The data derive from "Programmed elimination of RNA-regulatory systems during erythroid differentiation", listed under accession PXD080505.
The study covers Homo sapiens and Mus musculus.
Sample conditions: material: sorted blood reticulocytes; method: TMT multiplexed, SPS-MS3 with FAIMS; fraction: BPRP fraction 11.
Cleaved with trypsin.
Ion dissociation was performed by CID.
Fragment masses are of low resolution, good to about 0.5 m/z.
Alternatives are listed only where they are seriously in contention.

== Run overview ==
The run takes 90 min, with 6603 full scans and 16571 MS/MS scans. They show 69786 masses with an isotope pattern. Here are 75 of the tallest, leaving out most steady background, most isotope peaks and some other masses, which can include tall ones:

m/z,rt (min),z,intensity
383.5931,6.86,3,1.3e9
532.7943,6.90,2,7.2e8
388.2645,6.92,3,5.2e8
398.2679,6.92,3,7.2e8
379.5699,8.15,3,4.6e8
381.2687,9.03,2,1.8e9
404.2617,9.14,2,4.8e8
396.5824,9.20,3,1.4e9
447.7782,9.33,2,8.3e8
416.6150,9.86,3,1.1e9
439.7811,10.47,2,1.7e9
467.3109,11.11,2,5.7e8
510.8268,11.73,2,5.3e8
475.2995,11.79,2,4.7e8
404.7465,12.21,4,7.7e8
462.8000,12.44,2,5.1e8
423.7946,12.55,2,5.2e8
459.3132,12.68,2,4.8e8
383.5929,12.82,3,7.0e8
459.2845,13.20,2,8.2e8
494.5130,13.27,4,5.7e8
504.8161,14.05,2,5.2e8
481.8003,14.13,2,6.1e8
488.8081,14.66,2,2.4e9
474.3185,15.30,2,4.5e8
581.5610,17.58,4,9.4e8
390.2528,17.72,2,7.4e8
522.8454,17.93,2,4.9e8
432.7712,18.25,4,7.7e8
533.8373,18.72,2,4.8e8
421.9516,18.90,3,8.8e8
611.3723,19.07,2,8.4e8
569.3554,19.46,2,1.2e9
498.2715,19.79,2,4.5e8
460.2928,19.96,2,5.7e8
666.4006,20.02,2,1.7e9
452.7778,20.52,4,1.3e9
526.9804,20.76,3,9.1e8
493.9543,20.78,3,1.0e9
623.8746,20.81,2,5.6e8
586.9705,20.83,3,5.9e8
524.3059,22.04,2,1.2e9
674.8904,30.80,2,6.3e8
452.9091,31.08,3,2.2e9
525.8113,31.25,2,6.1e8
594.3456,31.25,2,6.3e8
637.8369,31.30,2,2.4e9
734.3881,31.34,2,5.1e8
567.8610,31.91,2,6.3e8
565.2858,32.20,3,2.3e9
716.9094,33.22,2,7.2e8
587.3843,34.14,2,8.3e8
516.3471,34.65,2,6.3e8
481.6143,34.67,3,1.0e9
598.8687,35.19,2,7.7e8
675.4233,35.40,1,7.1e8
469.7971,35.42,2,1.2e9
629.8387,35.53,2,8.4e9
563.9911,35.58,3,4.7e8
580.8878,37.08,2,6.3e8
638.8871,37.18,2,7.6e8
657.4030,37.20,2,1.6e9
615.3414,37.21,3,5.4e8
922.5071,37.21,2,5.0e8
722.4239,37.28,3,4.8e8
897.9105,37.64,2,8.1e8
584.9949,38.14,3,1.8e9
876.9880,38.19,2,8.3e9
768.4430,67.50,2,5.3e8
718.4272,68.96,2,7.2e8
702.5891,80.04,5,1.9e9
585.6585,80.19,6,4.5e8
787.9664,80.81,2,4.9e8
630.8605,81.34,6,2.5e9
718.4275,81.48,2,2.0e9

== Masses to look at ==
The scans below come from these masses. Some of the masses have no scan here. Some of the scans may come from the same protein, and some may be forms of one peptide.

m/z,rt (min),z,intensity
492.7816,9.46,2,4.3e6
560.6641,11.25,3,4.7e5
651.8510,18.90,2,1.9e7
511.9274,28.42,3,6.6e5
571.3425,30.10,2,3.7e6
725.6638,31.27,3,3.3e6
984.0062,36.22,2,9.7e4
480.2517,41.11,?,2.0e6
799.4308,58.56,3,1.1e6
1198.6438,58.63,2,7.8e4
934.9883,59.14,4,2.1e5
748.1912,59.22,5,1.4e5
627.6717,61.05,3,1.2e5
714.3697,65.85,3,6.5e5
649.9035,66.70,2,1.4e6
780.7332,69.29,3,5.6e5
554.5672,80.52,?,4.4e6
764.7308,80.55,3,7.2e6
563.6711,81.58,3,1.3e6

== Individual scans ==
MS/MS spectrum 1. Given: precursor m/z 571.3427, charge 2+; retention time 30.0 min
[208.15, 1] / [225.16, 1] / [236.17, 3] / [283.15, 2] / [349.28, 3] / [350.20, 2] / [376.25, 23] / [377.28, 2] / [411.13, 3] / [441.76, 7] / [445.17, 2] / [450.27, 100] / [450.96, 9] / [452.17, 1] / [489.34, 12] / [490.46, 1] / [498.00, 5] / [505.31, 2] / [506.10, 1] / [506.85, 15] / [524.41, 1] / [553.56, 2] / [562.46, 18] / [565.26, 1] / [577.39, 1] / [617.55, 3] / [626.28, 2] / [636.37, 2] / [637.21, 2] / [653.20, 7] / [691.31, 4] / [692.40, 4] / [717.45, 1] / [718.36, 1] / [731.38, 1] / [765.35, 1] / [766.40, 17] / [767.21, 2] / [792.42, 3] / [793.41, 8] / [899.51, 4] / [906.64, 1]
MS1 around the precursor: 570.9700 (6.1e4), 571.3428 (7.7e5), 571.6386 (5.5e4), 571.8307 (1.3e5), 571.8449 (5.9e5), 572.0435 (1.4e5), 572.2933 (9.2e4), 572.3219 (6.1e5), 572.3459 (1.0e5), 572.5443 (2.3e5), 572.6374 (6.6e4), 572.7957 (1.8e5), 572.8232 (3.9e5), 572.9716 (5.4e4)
Interpretation: [Acetyl]-SLPANQIK[TMT6plex] (firm, 99%)
Protein: Potassium channel tetramerisation domain containing 14 (Kctd14, A0A0U1RNG7)
Annotation:
450.27 y6²⁺
376.25 y1
562.46 precursor-H2O²⁺
766.40 b7
506.85 y7²⁺
489.34 y2
653.20 b6
899.51 y6
617.55 y3
411.13 b4
377.28 y1 M+1
767.21 b7 M+1
490.46 y2 M+1

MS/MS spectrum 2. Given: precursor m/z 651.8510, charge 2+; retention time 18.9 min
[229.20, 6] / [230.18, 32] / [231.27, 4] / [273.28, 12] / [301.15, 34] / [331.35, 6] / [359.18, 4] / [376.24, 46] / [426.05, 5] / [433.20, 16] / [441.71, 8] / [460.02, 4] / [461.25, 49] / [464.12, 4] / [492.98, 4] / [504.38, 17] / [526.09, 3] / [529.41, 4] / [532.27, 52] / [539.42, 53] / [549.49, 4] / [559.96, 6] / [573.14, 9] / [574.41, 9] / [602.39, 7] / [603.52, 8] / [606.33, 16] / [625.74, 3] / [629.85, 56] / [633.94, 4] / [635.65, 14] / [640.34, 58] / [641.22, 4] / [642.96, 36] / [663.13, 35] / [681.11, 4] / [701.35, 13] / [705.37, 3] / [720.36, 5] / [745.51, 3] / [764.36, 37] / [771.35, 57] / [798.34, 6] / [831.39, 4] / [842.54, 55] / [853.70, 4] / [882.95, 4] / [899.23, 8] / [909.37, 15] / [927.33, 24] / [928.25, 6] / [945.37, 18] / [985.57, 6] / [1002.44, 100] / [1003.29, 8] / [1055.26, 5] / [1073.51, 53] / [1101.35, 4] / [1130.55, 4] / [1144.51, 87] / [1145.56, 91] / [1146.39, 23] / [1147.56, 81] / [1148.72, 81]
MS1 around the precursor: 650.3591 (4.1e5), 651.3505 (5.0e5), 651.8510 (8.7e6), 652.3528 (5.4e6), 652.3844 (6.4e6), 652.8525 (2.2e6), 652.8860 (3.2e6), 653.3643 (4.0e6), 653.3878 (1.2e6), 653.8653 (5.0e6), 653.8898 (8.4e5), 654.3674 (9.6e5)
Interpretation: [TMT6plex]-AC[Carbamidomethyl]AMTYK[TMT6plex] (firm, 99%)
Protein: Rabankyrin-5 (Ankfy1, Q810B6)
Annotation:
1002.44 y6
640.34 y3
771.35 y4
842.54 y5
539.42 y2
532.27 b3
461.25 b2
376.24 y1
764.36 b5
642.96 precursor-H2O²⁺
663.13 b4
301.15 b1
927.33 b6
504.38 a3
433.20 a2
909.37 b6-H2O
273.28 a1
1003.29 y6 M+1
928.25 b6 M+1
359.18 y1-NH3
641.22 y3 M+1

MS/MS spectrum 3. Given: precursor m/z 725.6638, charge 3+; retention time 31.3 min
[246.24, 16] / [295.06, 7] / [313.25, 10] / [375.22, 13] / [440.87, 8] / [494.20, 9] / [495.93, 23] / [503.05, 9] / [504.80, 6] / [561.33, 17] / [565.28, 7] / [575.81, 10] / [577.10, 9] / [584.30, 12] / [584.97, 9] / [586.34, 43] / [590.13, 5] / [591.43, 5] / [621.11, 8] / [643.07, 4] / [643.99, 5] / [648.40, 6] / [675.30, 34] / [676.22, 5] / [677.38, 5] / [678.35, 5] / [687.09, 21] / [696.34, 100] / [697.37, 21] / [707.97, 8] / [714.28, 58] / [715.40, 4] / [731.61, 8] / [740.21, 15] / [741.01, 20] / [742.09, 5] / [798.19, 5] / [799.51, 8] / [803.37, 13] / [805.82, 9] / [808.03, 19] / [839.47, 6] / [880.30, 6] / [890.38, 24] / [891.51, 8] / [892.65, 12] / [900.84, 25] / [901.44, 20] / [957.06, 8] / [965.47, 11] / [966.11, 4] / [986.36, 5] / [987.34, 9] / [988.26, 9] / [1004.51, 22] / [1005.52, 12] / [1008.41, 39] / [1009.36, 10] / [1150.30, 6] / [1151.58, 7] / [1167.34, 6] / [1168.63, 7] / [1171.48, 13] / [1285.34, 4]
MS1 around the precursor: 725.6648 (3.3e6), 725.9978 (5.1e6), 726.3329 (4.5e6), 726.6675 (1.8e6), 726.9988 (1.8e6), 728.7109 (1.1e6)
Interpretation: [TMT6plex]-DGYMPSQYNSQNWEAR (firm, 99%)
Protein: Glutathione synthetase (Gss, P51855)
Annotation:
696.34 b4
586.34 b8²⁺
1008.41 b7
675.30 y5
900.84 b13²⁺
890.38 y7
1004.51 y8
697.37 b4 M+1
687.09 b10²⁺
808.03 b12²⁺
561.33 y4
246.24 y2
740.21 y12²⁺
1171.48 b8
803.37 y6
375.22 y3
1005.52 y8 M+1
584.30 y9²⁺
965.47 b14²⁺
1009.36 b7 M+1
503.05 y8²⁺
805.82 y13²⁺
440.87 b6²⁺
891.51 y7 M+1
565.28 b3
648.40 y10²⁺
880.30 b6
676.22 y5 M+1

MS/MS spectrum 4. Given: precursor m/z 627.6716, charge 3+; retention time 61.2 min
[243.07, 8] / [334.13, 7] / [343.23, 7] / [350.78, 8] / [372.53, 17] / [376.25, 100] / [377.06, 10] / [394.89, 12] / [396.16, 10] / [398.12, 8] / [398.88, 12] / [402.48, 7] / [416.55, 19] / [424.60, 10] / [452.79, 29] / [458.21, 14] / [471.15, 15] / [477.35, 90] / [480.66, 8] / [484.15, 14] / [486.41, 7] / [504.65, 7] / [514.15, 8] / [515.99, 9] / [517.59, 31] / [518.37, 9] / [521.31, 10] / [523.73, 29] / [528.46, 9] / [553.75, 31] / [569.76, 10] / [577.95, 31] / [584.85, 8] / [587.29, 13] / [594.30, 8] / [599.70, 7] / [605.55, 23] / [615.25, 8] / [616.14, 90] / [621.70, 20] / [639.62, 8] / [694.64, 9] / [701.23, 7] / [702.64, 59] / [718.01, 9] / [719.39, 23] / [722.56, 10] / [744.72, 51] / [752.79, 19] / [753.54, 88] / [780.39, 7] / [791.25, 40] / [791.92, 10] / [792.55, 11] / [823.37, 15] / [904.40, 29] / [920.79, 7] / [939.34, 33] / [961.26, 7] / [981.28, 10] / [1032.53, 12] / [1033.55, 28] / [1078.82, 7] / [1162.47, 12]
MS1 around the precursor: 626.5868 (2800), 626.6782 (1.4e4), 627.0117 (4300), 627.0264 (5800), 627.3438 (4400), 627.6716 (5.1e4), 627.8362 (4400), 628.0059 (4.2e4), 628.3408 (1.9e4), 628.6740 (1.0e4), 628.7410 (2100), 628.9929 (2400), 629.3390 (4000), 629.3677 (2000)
Interpretation: [TMT6plex]-DIEGFLEENQTK[TMT6plex] (firm, 99%)
Protein: Microtubule-actin cross-linking factor 1, isoforms 1/2/3/4 (Macf1, Q9QXZ0)
Annotation:
376.25 y1
477.35 y2
753.54 b11²⁺
702.64 b10²⁺
791.25 b5
517.59 b7²⁺
904.40 b6
452.79 b6²⁺
1033.55 b7
719.39 y4
621.70 precursor-H2O³⁺
458.21 b2
587.29 b3
1162.47 b8
377.06 y1 M+1

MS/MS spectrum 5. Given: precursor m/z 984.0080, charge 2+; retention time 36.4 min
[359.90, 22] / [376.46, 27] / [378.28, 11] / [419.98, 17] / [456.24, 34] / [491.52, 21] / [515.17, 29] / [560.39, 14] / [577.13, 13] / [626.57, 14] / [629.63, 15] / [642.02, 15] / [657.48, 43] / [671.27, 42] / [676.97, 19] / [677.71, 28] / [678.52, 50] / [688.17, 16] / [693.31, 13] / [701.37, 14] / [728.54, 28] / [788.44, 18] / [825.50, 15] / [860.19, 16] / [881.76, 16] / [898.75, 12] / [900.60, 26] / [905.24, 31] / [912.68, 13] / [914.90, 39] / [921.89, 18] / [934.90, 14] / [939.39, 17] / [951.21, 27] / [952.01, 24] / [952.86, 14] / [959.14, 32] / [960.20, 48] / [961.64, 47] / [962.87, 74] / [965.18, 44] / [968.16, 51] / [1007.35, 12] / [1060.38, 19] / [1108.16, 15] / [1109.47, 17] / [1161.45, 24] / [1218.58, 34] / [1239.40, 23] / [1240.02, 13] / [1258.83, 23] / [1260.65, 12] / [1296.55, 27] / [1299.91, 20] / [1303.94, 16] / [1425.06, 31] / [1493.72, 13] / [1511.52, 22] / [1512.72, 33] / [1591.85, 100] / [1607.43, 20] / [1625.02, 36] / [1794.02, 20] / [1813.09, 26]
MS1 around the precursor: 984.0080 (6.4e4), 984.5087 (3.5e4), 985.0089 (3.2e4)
Interpretation: [TMT6plex]-LLSQGMTEEEEDK[TMT6plex] (firm, 99%)
Protein: Phosphoinositide 3-kinase regulatory subunit 4 (Pik3r4, Q8VD65)
Annotation:
1591.85 b12
671.27 b4
1625.02 y12
1218.58 b9
456.24 b2
728.54 b5
1296.55 y9
376.46 y1
1239.40 y8
1511.52 y11
491.52 y2
1493.72 y11-H2O
1007.35 y6

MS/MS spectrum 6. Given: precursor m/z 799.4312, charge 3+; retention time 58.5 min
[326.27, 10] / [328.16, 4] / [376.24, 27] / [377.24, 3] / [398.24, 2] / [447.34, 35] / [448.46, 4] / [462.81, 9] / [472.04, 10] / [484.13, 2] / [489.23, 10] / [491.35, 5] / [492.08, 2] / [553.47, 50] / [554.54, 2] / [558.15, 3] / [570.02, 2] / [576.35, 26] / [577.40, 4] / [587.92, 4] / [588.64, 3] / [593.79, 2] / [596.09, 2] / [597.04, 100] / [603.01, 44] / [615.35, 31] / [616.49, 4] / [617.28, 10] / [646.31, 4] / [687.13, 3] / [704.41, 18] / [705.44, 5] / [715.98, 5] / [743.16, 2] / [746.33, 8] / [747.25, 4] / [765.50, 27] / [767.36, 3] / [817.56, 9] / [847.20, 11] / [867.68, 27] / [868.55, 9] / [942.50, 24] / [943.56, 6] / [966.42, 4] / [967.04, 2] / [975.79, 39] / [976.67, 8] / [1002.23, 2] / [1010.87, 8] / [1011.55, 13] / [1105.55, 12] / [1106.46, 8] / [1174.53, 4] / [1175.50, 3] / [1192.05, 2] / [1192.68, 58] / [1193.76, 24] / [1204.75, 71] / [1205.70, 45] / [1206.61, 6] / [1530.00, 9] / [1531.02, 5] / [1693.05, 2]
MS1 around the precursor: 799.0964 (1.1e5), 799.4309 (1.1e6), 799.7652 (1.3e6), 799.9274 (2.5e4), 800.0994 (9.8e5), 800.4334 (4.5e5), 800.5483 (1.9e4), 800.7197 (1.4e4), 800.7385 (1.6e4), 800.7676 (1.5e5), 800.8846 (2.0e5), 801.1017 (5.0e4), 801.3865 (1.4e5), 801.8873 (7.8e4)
Interpretation: [TMT6plex]-TGQVPTEYVPEVYQEAK[TMT6plex] (firm, 99%)
Protein: Potassium channel tetramerisation domain containing 14 (Kctd14, A0A0U1RNG7)
Annotation:
597.04 y8²⁺
1204.75 b9
1192.68 y8
553.47 b8²⁺
1205.70 b9 M+1
603.01 b9²⁺
975.79 b15²⁺
447.34 y2
615.35 b4
376.24 y1
765.50 b12²⁺
576.35 y3
942.50 b7
1193.76 y8 M+1
704.41 y4
1105.55 b8
847.20 b13²⁺
472.04 b7²⁺
1106.46 b8 M+1
943.56 b7 M+1
705.44 y4 M+1
715.98 b11²⁺
616.49 b4 M+1
646.31 y9²⁺
587.92 y8-H2O²⁺
577.40 y3 M+1
448.46 y2 M+1
377.24 y1 M+1
1002.23 b16-H2O²⁺
593.79 b9-H2O²⁺

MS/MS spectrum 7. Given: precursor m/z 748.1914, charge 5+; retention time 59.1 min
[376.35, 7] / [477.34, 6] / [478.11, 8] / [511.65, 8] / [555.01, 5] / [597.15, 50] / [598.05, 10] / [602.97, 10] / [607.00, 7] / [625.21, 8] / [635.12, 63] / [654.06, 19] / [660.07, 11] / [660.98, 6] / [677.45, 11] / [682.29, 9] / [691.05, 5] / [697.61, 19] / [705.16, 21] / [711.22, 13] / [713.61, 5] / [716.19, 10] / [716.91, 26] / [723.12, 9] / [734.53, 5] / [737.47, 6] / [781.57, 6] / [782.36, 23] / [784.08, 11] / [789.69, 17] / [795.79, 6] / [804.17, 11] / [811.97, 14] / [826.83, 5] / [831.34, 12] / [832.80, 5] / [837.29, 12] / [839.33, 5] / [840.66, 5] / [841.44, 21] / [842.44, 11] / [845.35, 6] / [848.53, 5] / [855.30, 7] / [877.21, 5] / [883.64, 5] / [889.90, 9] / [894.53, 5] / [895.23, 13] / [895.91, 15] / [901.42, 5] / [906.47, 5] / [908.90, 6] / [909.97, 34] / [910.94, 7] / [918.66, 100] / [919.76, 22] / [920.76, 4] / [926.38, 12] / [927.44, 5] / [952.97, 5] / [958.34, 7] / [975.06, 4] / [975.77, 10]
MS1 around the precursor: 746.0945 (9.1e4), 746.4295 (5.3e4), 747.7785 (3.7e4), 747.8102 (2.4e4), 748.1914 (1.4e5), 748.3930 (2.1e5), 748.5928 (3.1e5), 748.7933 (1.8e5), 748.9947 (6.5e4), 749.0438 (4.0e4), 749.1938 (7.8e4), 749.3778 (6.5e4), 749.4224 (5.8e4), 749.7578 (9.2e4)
Interpretation: [TMT6plex]-HTHVQDGEAGGITQQIGATNVPLEAINEQTK[TMT6plex] + a sodium ion in place of a proton (+21.982 Da) (site open) (good, 90%)
Protein: Eukaryotic translation initiation factor 5B (Eif5b, Q05D44)
Annotation:
918.66 y15²⁺
635.12 b16³⁺
597.15 b15³⁺
782.36 b21³⁺
697.61 y10²⁺
711.22 b19³⁺
895.23 b15²⁺
926.38 b25³⁺
660.07 b11²⁺
804.17 y12²⁺
602.97 b9²⁺
376.35 y1
477.34 y2
848.53 y5
734.53 y4
975.06 y16²⁺

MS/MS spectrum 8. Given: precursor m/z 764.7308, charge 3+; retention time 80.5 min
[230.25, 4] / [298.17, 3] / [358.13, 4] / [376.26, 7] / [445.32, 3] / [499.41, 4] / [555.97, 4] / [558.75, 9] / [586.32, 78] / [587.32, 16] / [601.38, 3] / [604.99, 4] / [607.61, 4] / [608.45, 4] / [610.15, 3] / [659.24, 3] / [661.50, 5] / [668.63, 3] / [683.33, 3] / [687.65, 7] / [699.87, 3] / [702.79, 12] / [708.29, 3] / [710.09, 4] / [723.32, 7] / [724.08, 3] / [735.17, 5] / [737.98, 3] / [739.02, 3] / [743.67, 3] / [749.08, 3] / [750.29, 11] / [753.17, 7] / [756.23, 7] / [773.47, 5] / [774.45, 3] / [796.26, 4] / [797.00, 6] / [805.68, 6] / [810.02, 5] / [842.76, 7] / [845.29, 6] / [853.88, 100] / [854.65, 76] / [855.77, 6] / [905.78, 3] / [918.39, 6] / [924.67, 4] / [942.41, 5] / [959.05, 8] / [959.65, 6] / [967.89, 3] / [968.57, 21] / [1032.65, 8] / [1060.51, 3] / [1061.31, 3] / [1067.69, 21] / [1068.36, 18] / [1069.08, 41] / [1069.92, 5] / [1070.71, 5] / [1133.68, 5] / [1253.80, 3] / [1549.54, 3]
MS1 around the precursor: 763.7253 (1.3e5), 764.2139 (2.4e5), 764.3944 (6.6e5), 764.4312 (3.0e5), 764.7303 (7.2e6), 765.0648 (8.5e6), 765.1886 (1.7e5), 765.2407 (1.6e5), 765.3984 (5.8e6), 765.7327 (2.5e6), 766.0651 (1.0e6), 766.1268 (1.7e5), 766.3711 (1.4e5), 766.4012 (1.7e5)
Interpretation: [TMT6plex]-QSTQVMAASMSAFDPLK[TMT6plex], carrying a sodium ion in place of a proton (+21.982 Da) at an undetermined site (good, 90%)
Protein: Protein TFG (TFG, Q92734, Homo sapiens)
Annotation:
853.88 b14²⁺
586.32 y3
587.32 y3 M+1
702.79 b12-H2O²⁺
558.75 b9-H2O²⁺ or b9-NH3²⁺
959.05 b16²⁺ or y16-H2O²⁺
376.26 y1
723.32 y4
773.47 b5
810.02 y13²⁺
1133.68 b9
358.13 b1
967.89 y16²⁺
445.32 b2
774.45 b5 M+1
659.24 y10²⁺

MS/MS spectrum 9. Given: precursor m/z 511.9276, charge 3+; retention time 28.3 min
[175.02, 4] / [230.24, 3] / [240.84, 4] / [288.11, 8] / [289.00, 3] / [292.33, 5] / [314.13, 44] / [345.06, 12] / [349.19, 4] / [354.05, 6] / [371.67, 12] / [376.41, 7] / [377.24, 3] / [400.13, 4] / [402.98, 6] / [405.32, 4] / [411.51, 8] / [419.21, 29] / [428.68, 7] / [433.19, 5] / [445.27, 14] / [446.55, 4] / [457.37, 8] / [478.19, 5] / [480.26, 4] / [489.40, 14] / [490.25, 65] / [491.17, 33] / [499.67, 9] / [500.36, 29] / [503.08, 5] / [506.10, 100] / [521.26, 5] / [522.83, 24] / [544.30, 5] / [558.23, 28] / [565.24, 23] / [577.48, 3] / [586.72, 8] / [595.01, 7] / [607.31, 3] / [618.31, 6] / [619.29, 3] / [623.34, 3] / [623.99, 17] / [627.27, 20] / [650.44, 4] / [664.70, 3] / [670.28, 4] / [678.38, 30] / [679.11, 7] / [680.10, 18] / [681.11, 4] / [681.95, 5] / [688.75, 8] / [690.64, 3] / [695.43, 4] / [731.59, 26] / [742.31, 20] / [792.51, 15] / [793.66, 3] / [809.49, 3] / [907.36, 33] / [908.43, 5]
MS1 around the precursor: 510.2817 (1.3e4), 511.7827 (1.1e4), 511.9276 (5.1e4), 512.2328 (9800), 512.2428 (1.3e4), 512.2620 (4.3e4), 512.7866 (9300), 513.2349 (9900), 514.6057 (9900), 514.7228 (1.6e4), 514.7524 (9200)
Interpretation: [TMT6plex]-DYGLNDHAMLR (firm, 99%)
Protein: tRNA N(3)-cytidine methyltransferase METTL6 (Mettl6, Q8BVH9)
Annotation:
506.10 precursor-H2O³⁺
490.25 y4
314.13 y5²⁺
907.36 b6
678.38 b4
419.21 y3
558.23 b8²⁺
522.83 b7²⁺
565.24 b3
627.27 y5
742.31 y6
680.10 b10²⁺
623.99 b9²⁺
792.51 b5
445.27 b6-H2O²⁺
345.06 b1
371.67 y6²⁺
288.11 y2
428.68 y7²⁺
908.43 b6 M+1
175.02 y1
480.26 a2
793.66 b5 M+1

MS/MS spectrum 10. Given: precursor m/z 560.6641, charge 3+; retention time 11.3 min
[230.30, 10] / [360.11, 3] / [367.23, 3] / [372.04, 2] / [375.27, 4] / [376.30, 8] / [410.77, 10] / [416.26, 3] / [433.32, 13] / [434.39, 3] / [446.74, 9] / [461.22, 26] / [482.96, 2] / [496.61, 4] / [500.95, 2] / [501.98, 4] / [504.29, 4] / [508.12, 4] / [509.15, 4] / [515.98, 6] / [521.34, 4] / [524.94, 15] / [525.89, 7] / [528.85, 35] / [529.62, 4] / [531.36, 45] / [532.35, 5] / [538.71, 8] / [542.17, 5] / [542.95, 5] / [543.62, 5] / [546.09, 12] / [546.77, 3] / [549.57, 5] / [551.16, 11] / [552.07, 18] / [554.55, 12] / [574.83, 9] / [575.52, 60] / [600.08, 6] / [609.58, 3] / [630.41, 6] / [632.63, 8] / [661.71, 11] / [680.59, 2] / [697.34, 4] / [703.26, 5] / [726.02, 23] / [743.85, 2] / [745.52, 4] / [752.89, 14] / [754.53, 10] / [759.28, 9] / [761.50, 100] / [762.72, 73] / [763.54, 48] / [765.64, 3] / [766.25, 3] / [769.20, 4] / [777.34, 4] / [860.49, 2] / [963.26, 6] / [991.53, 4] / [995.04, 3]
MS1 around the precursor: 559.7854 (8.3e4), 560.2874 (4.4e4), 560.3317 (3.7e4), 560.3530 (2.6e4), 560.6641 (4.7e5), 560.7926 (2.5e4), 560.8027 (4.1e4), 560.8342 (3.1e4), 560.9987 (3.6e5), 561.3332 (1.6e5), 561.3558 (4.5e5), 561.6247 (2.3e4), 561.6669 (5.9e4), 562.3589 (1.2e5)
Interpretation: [TMT6plex]-GEDVETSK[TMT6plex]K[TMT6plex] (firm, 99%)
Protein: Endothelial differentiation-related factor 1 (Edf1, Q9JMG1)
Annotation:
575.52 y6²⁺
531.36 b3
461.22 y4²⁺
410.77 y3²⁺
759.28 b5
376.30 y1
630.41 b4
532.35 b3 M+1
416.26 b2
860.49 b6

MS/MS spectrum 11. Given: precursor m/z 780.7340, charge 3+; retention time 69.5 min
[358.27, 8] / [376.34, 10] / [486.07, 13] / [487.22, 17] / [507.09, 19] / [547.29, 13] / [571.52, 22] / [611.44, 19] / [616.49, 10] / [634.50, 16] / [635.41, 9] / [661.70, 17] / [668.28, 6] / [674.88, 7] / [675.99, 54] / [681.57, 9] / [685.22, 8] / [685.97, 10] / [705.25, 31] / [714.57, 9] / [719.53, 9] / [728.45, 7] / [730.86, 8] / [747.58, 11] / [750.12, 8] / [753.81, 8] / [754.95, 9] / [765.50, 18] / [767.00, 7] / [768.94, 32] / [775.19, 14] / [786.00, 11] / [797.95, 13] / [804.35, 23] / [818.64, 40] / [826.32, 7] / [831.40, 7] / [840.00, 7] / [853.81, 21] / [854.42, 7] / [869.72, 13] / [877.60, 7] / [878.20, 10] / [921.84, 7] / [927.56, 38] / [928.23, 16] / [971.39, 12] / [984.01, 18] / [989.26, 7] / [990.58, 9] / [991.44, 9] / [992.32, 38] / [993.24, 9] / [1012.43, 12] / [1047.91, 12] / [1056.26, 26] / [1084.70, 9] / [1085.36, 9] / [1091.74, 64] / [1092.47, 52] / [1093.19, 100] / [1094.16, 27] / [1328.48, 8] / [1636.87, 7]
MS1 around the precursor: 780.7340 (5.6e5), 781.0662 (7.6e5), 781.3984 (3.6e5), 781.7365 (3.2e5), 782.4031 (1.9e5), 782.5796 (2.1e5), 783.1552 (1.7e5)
Interpretation: none found

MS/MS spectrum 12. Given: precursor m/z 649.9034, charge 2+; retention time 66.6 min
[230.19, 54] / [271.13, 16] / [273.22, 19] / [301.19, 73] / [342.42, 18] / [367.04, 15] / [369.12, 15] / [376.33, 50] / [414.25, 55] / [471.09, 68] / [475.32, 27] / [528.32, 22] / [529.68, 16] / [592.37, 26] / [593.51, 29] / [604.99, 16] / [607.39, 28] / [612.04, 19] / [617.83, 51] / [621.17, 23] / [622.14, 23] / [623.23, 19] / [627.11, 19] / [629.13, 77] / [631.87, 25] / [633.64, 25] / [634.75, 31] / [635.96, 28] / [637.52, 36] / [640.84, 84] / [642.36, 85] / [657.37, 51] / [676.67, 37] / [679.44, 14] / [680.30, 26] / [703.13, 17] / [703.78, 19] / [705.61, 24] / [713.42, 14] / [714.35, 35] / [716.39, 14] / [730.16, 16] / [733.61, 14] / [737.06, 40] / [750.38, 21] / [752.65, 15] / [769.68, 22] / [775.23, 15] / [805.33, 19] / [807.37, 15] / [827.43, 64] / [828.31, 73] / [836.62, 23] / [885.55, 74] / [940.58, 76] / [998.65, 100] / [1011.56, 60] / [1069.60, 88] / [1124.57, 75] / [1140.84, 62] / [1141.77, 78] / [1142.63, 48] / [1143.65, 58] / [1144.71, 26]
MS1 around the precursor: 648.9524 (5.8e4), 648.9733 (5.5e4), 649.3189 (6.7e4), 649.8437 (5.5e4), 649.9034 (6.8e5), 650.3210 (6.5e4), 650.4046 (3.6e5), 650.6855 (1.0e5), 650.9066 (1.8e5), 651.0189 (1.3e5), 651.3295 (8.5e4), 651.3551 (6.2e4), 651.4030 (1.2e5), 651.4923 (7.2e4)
Interpretation: [TMT6plex]-ALGGEGLLALR (firm, 99%)
Protein: tRNA (guanosine(18)-2'-O)-methyltransferase TARBP1 (Tarbp1, E9Q368)
Annotation:
998.65 y10
642.36 y6
640.84 precursor-H2O²⁺
940.58 b8
1124.57 b10
885.55 y9
828.31 y8
301.19 b1
827.43 b7
1011.56 b9
414.25 b2
657.37 b5
714.35 b6
528.32 b4
273.22 a1
271.13 y2-NH3

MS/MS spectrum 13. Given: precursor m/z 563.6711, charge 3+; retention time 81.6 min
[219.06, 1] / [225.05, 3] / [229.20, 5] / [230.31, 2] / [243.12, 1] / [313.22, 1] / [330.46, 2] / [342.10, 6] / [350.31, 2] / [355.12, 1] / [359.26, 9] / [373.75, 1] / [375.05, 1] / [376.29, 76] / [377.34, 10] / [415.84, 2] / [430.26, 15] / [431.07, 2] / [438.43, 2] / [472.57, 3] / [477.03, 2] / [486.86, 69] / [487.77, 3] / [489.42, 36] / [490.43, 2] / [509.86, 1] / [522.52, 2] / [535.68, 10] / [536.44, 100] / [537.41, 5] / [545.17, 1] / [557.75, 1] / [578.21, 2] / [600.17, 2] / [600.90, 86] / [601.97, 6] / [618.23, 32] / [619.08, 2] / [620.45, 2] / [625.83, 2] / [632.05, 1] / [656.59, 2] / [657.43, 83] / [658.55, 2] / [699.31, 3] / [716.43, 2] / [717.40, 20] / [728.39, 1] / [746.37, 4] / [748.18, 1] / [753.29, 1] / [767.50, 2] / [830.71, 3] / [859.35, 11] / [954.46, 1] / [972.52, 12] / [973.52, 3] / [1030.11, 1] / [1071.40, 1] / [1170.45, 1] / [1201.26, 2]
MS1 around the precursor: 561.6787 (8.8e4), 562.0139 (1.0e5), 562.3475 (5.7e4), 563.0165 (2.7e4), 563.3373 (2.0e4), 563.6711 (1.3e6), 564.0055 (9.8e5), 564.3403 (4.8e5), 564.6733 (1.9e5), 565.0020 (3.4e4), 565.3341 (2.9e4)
Interpretation: [TMT6plex]-SDWQLIVELK[TMT6plex] (firm, 99%)
Protein: Eukaryotic translation initiation factor 5B (Eif5b, Q05D44)
Annotation:
536.44 y7²⁺ or b7²⁺
600.90 b8²⁺
657.43 b9²⁺
376.29 y1
486.86 b6²⁺
489.42 y2
618.23 b3 or y3
717.40 y4
430.26 b5²⁺
972.52 b6
859.35 b5
377.34 y1 M+1
359.26 y1-NH3 or y4²⁺
746.37 b4
699.31 y4-H2O
830.71 y5
472.57 y6²⁺
973.52 b6 M+1
490.43 y2 M+1

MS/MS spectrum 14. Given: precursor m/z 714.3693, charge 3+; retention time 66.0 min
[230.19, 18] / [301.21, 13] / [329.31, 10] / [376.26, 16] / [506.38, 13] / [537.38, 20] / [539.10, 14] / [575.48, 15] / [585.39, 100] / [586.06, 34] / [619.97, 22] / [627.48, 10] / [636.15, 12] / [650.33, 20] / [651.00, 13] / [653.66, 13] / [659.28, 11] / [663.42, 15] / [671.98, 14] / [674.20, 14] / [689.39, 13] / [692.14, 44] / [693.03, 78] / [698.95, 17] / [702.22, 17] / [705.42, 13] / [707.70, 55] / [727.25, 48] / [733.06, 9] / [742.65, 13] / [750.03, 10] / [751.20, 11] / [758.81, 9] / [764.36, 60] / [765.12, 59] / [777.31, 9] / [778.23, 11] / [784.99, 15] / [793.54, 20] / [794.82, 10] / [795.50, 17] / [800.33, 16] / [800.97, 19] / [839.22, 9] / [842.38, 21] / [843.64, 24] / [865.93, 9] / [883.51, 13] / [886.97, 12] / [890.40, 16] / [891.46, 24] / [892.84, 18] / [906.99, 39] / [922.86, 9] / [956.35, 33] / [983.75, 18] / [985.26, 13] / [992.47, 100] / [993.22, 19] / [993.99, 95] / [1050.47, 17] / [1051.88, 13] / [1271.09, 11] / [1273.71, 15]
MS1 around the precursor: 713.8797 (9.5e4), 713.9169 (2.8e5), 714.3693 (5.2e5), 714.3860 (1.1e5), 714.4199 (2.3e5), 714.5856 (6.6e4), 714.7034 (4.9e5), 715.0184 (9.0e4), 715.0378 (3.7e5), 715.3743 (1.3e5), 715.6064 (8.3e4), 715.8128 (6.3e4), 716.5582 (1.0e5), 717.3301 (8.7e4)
Interpretation: [TMT6plex]-VLNSYWVGEDSTYK[TMT6plex] + a sodium ion in place of a proton (+21.982 Da) (site open) (good, 90%)
Protein: Large ribosomal subunit protein eL15 (Rpl15, Q9CZM2)
Annotation:
992.47 b6
707.70 b10²⁺
727.25 y4
906.99 y13²⁺
842.38 y5
650.33 b9²⁺
793.54 y11²⁺
537.38 b7-H2O²⁺
1050.47 y7
698.95 b10-H2O²⁺
376.26 y1
575.48 y8²⁺
883.51 b13²⁺
301.21 a1
329.31 b1
750.03 y10²⁺

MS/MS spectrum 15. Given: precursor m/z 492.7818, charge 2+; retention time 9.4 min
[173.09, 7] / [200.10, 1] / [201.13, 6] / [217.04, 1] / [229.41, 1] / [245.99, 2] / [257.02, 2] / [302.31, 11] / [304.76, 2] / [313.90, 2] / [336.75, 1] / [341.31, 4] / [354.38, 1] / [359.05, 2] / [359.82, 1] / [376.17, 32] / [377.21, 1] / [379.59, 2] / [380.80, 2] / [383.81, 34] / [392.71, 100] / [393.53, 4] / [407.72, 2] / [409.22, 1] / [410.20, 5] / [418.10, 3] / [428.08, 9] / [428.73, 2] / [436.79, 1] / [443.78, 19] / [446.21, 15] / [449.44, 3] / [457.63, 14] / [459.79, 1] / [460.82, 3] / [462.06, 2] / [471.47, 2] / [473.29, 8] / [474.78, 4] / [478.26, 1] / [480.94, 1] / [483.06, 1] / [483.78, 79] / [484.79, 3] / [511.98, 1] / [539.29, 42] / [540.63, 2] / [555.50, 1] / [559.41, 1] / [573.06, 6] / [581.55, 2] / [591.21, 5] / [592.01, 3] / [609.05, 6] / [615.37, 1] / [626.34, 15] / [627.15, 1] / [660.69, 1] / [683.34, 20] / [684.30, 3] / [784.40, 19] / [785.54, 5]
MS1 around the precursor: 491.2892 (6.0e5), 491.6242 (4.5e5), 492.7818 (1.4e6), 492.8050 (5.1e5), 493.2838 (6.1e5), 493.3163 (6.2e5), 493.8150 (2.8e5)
Interpretation: SITGSYK[TMT6plex] (firm, 99%)
Protein: Lysine--tRNA ligase (Kars1, Q99MN1)
Annotation:
392.71 y5²⁺
483.78 precursor-H2O²⁺
539.29 y2
383.81 y5-H2O²⁺
376.17 y1
683.34 y4
784.40 y5
626.34 y3
446.21 b5
302.31 b3
428.08 b5-H2O
173.09 a2
201.13 b2
591.21 b6-H2O
785.54 y5 M+1
684.30 y4 M+1
449.44 y6²⁺
627.15 y3 M+1
377.21 y1 M+1

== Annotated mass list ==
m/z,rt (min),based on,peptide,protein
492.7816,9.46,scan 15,SITGSYK[TMT6plex],Kars1
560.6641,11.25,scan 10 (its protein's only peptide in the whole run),[TMT6plex]-GEDVETSK[TMT6plex]K[TMT6plex],Edf1 (rests on one peptide)
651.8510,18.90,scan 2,[TMT6plex]-AC[Carbamidomethyl]AMTYK[TMT6plex],Ankfy1
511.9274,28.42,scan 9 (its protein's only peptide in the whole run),[TMT6plex]-DYGLNDHAMLR,Mettl6 (rests on one peptide)
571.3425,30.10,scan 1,[Acetyl]-SLPANQIK[TMT6plex],Kctd14
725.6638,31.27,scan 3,[TMT6plex]-DGYMPSQYNSQNWEAR,Gss
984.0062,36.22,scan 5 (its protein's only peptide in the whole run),[TMT6plex]-LLSQGMTEEEEDK[TMT6plex],Pik3r4 (rests on one peptide)
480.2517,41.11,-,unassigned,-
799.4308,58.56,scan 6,[TMT6plex]-TGQVPTEYVPEVYQEAK[TMT6plex],Kctd14
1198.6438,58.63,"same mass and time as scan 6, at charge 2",[TMT6plex]-TGQVPTEYVPEVYQEAK[TMT6plex],Kctd14
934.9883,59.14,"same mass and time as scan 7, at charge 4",[TMT6plex]-HTHVQDGEAGGITQQIGATNVPLEAINEQTK[TMT6plex] with a sodium ion in place of a proton (+21.982 Da); the site is not settled,Eif5b
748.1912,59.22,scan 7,"[TMT6plex]-HTHVQDGEAGGITQQIGATNVPLEAINEQTK[TMT6plex] and a sodium ion in place of a proton (+21.982 Da), position not fixed by the fragments",Eif5b
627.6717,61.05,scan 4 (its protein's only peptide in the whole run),[TMT6plex]-DIEGFLEENQTK[TMT6plex],Macf1 (rests on one peptide)
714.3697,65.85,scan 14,[TMT6plex]-VLNSYWVGEDSTYK[TMT6plex] + a sodium ion in place of a proton (+21.982 Da) (site open),Rpl15
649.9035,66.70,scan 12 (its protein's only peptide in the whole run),[TMT6plex]-ALGGEGLLALR,Tarbp1 (rests on one peptide)
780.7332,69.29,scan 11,unassigned,-
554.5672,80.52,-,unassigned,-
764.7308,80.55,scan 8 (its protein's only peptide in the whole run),[TMT6plex]-QSTQVMAASMSAFDPLK[TMT6plex] with a sodium ion in place of a proton (+21.982 Da) (unlocalised),TFG (rests on one peptide)
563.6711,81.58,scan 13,[TMT6plex]-SDWQLIVELK[TMT6plex],Eif5b

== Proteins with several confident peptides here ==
- Scans 1 and 6: 2 peptides of Potassium channel tetramerisation domain containing 14 (Kctd14, A0A0U1RNG7). These scans cover residues 23-30 and 133-149 of its 287 residues.
- Scans 7 and 13: 2 peptides of Eukaryotic translation initiation factor 5B (Eif5b, Q05D44). These scans cover residues 649-679 and 1201-1210 of its 1216 residues.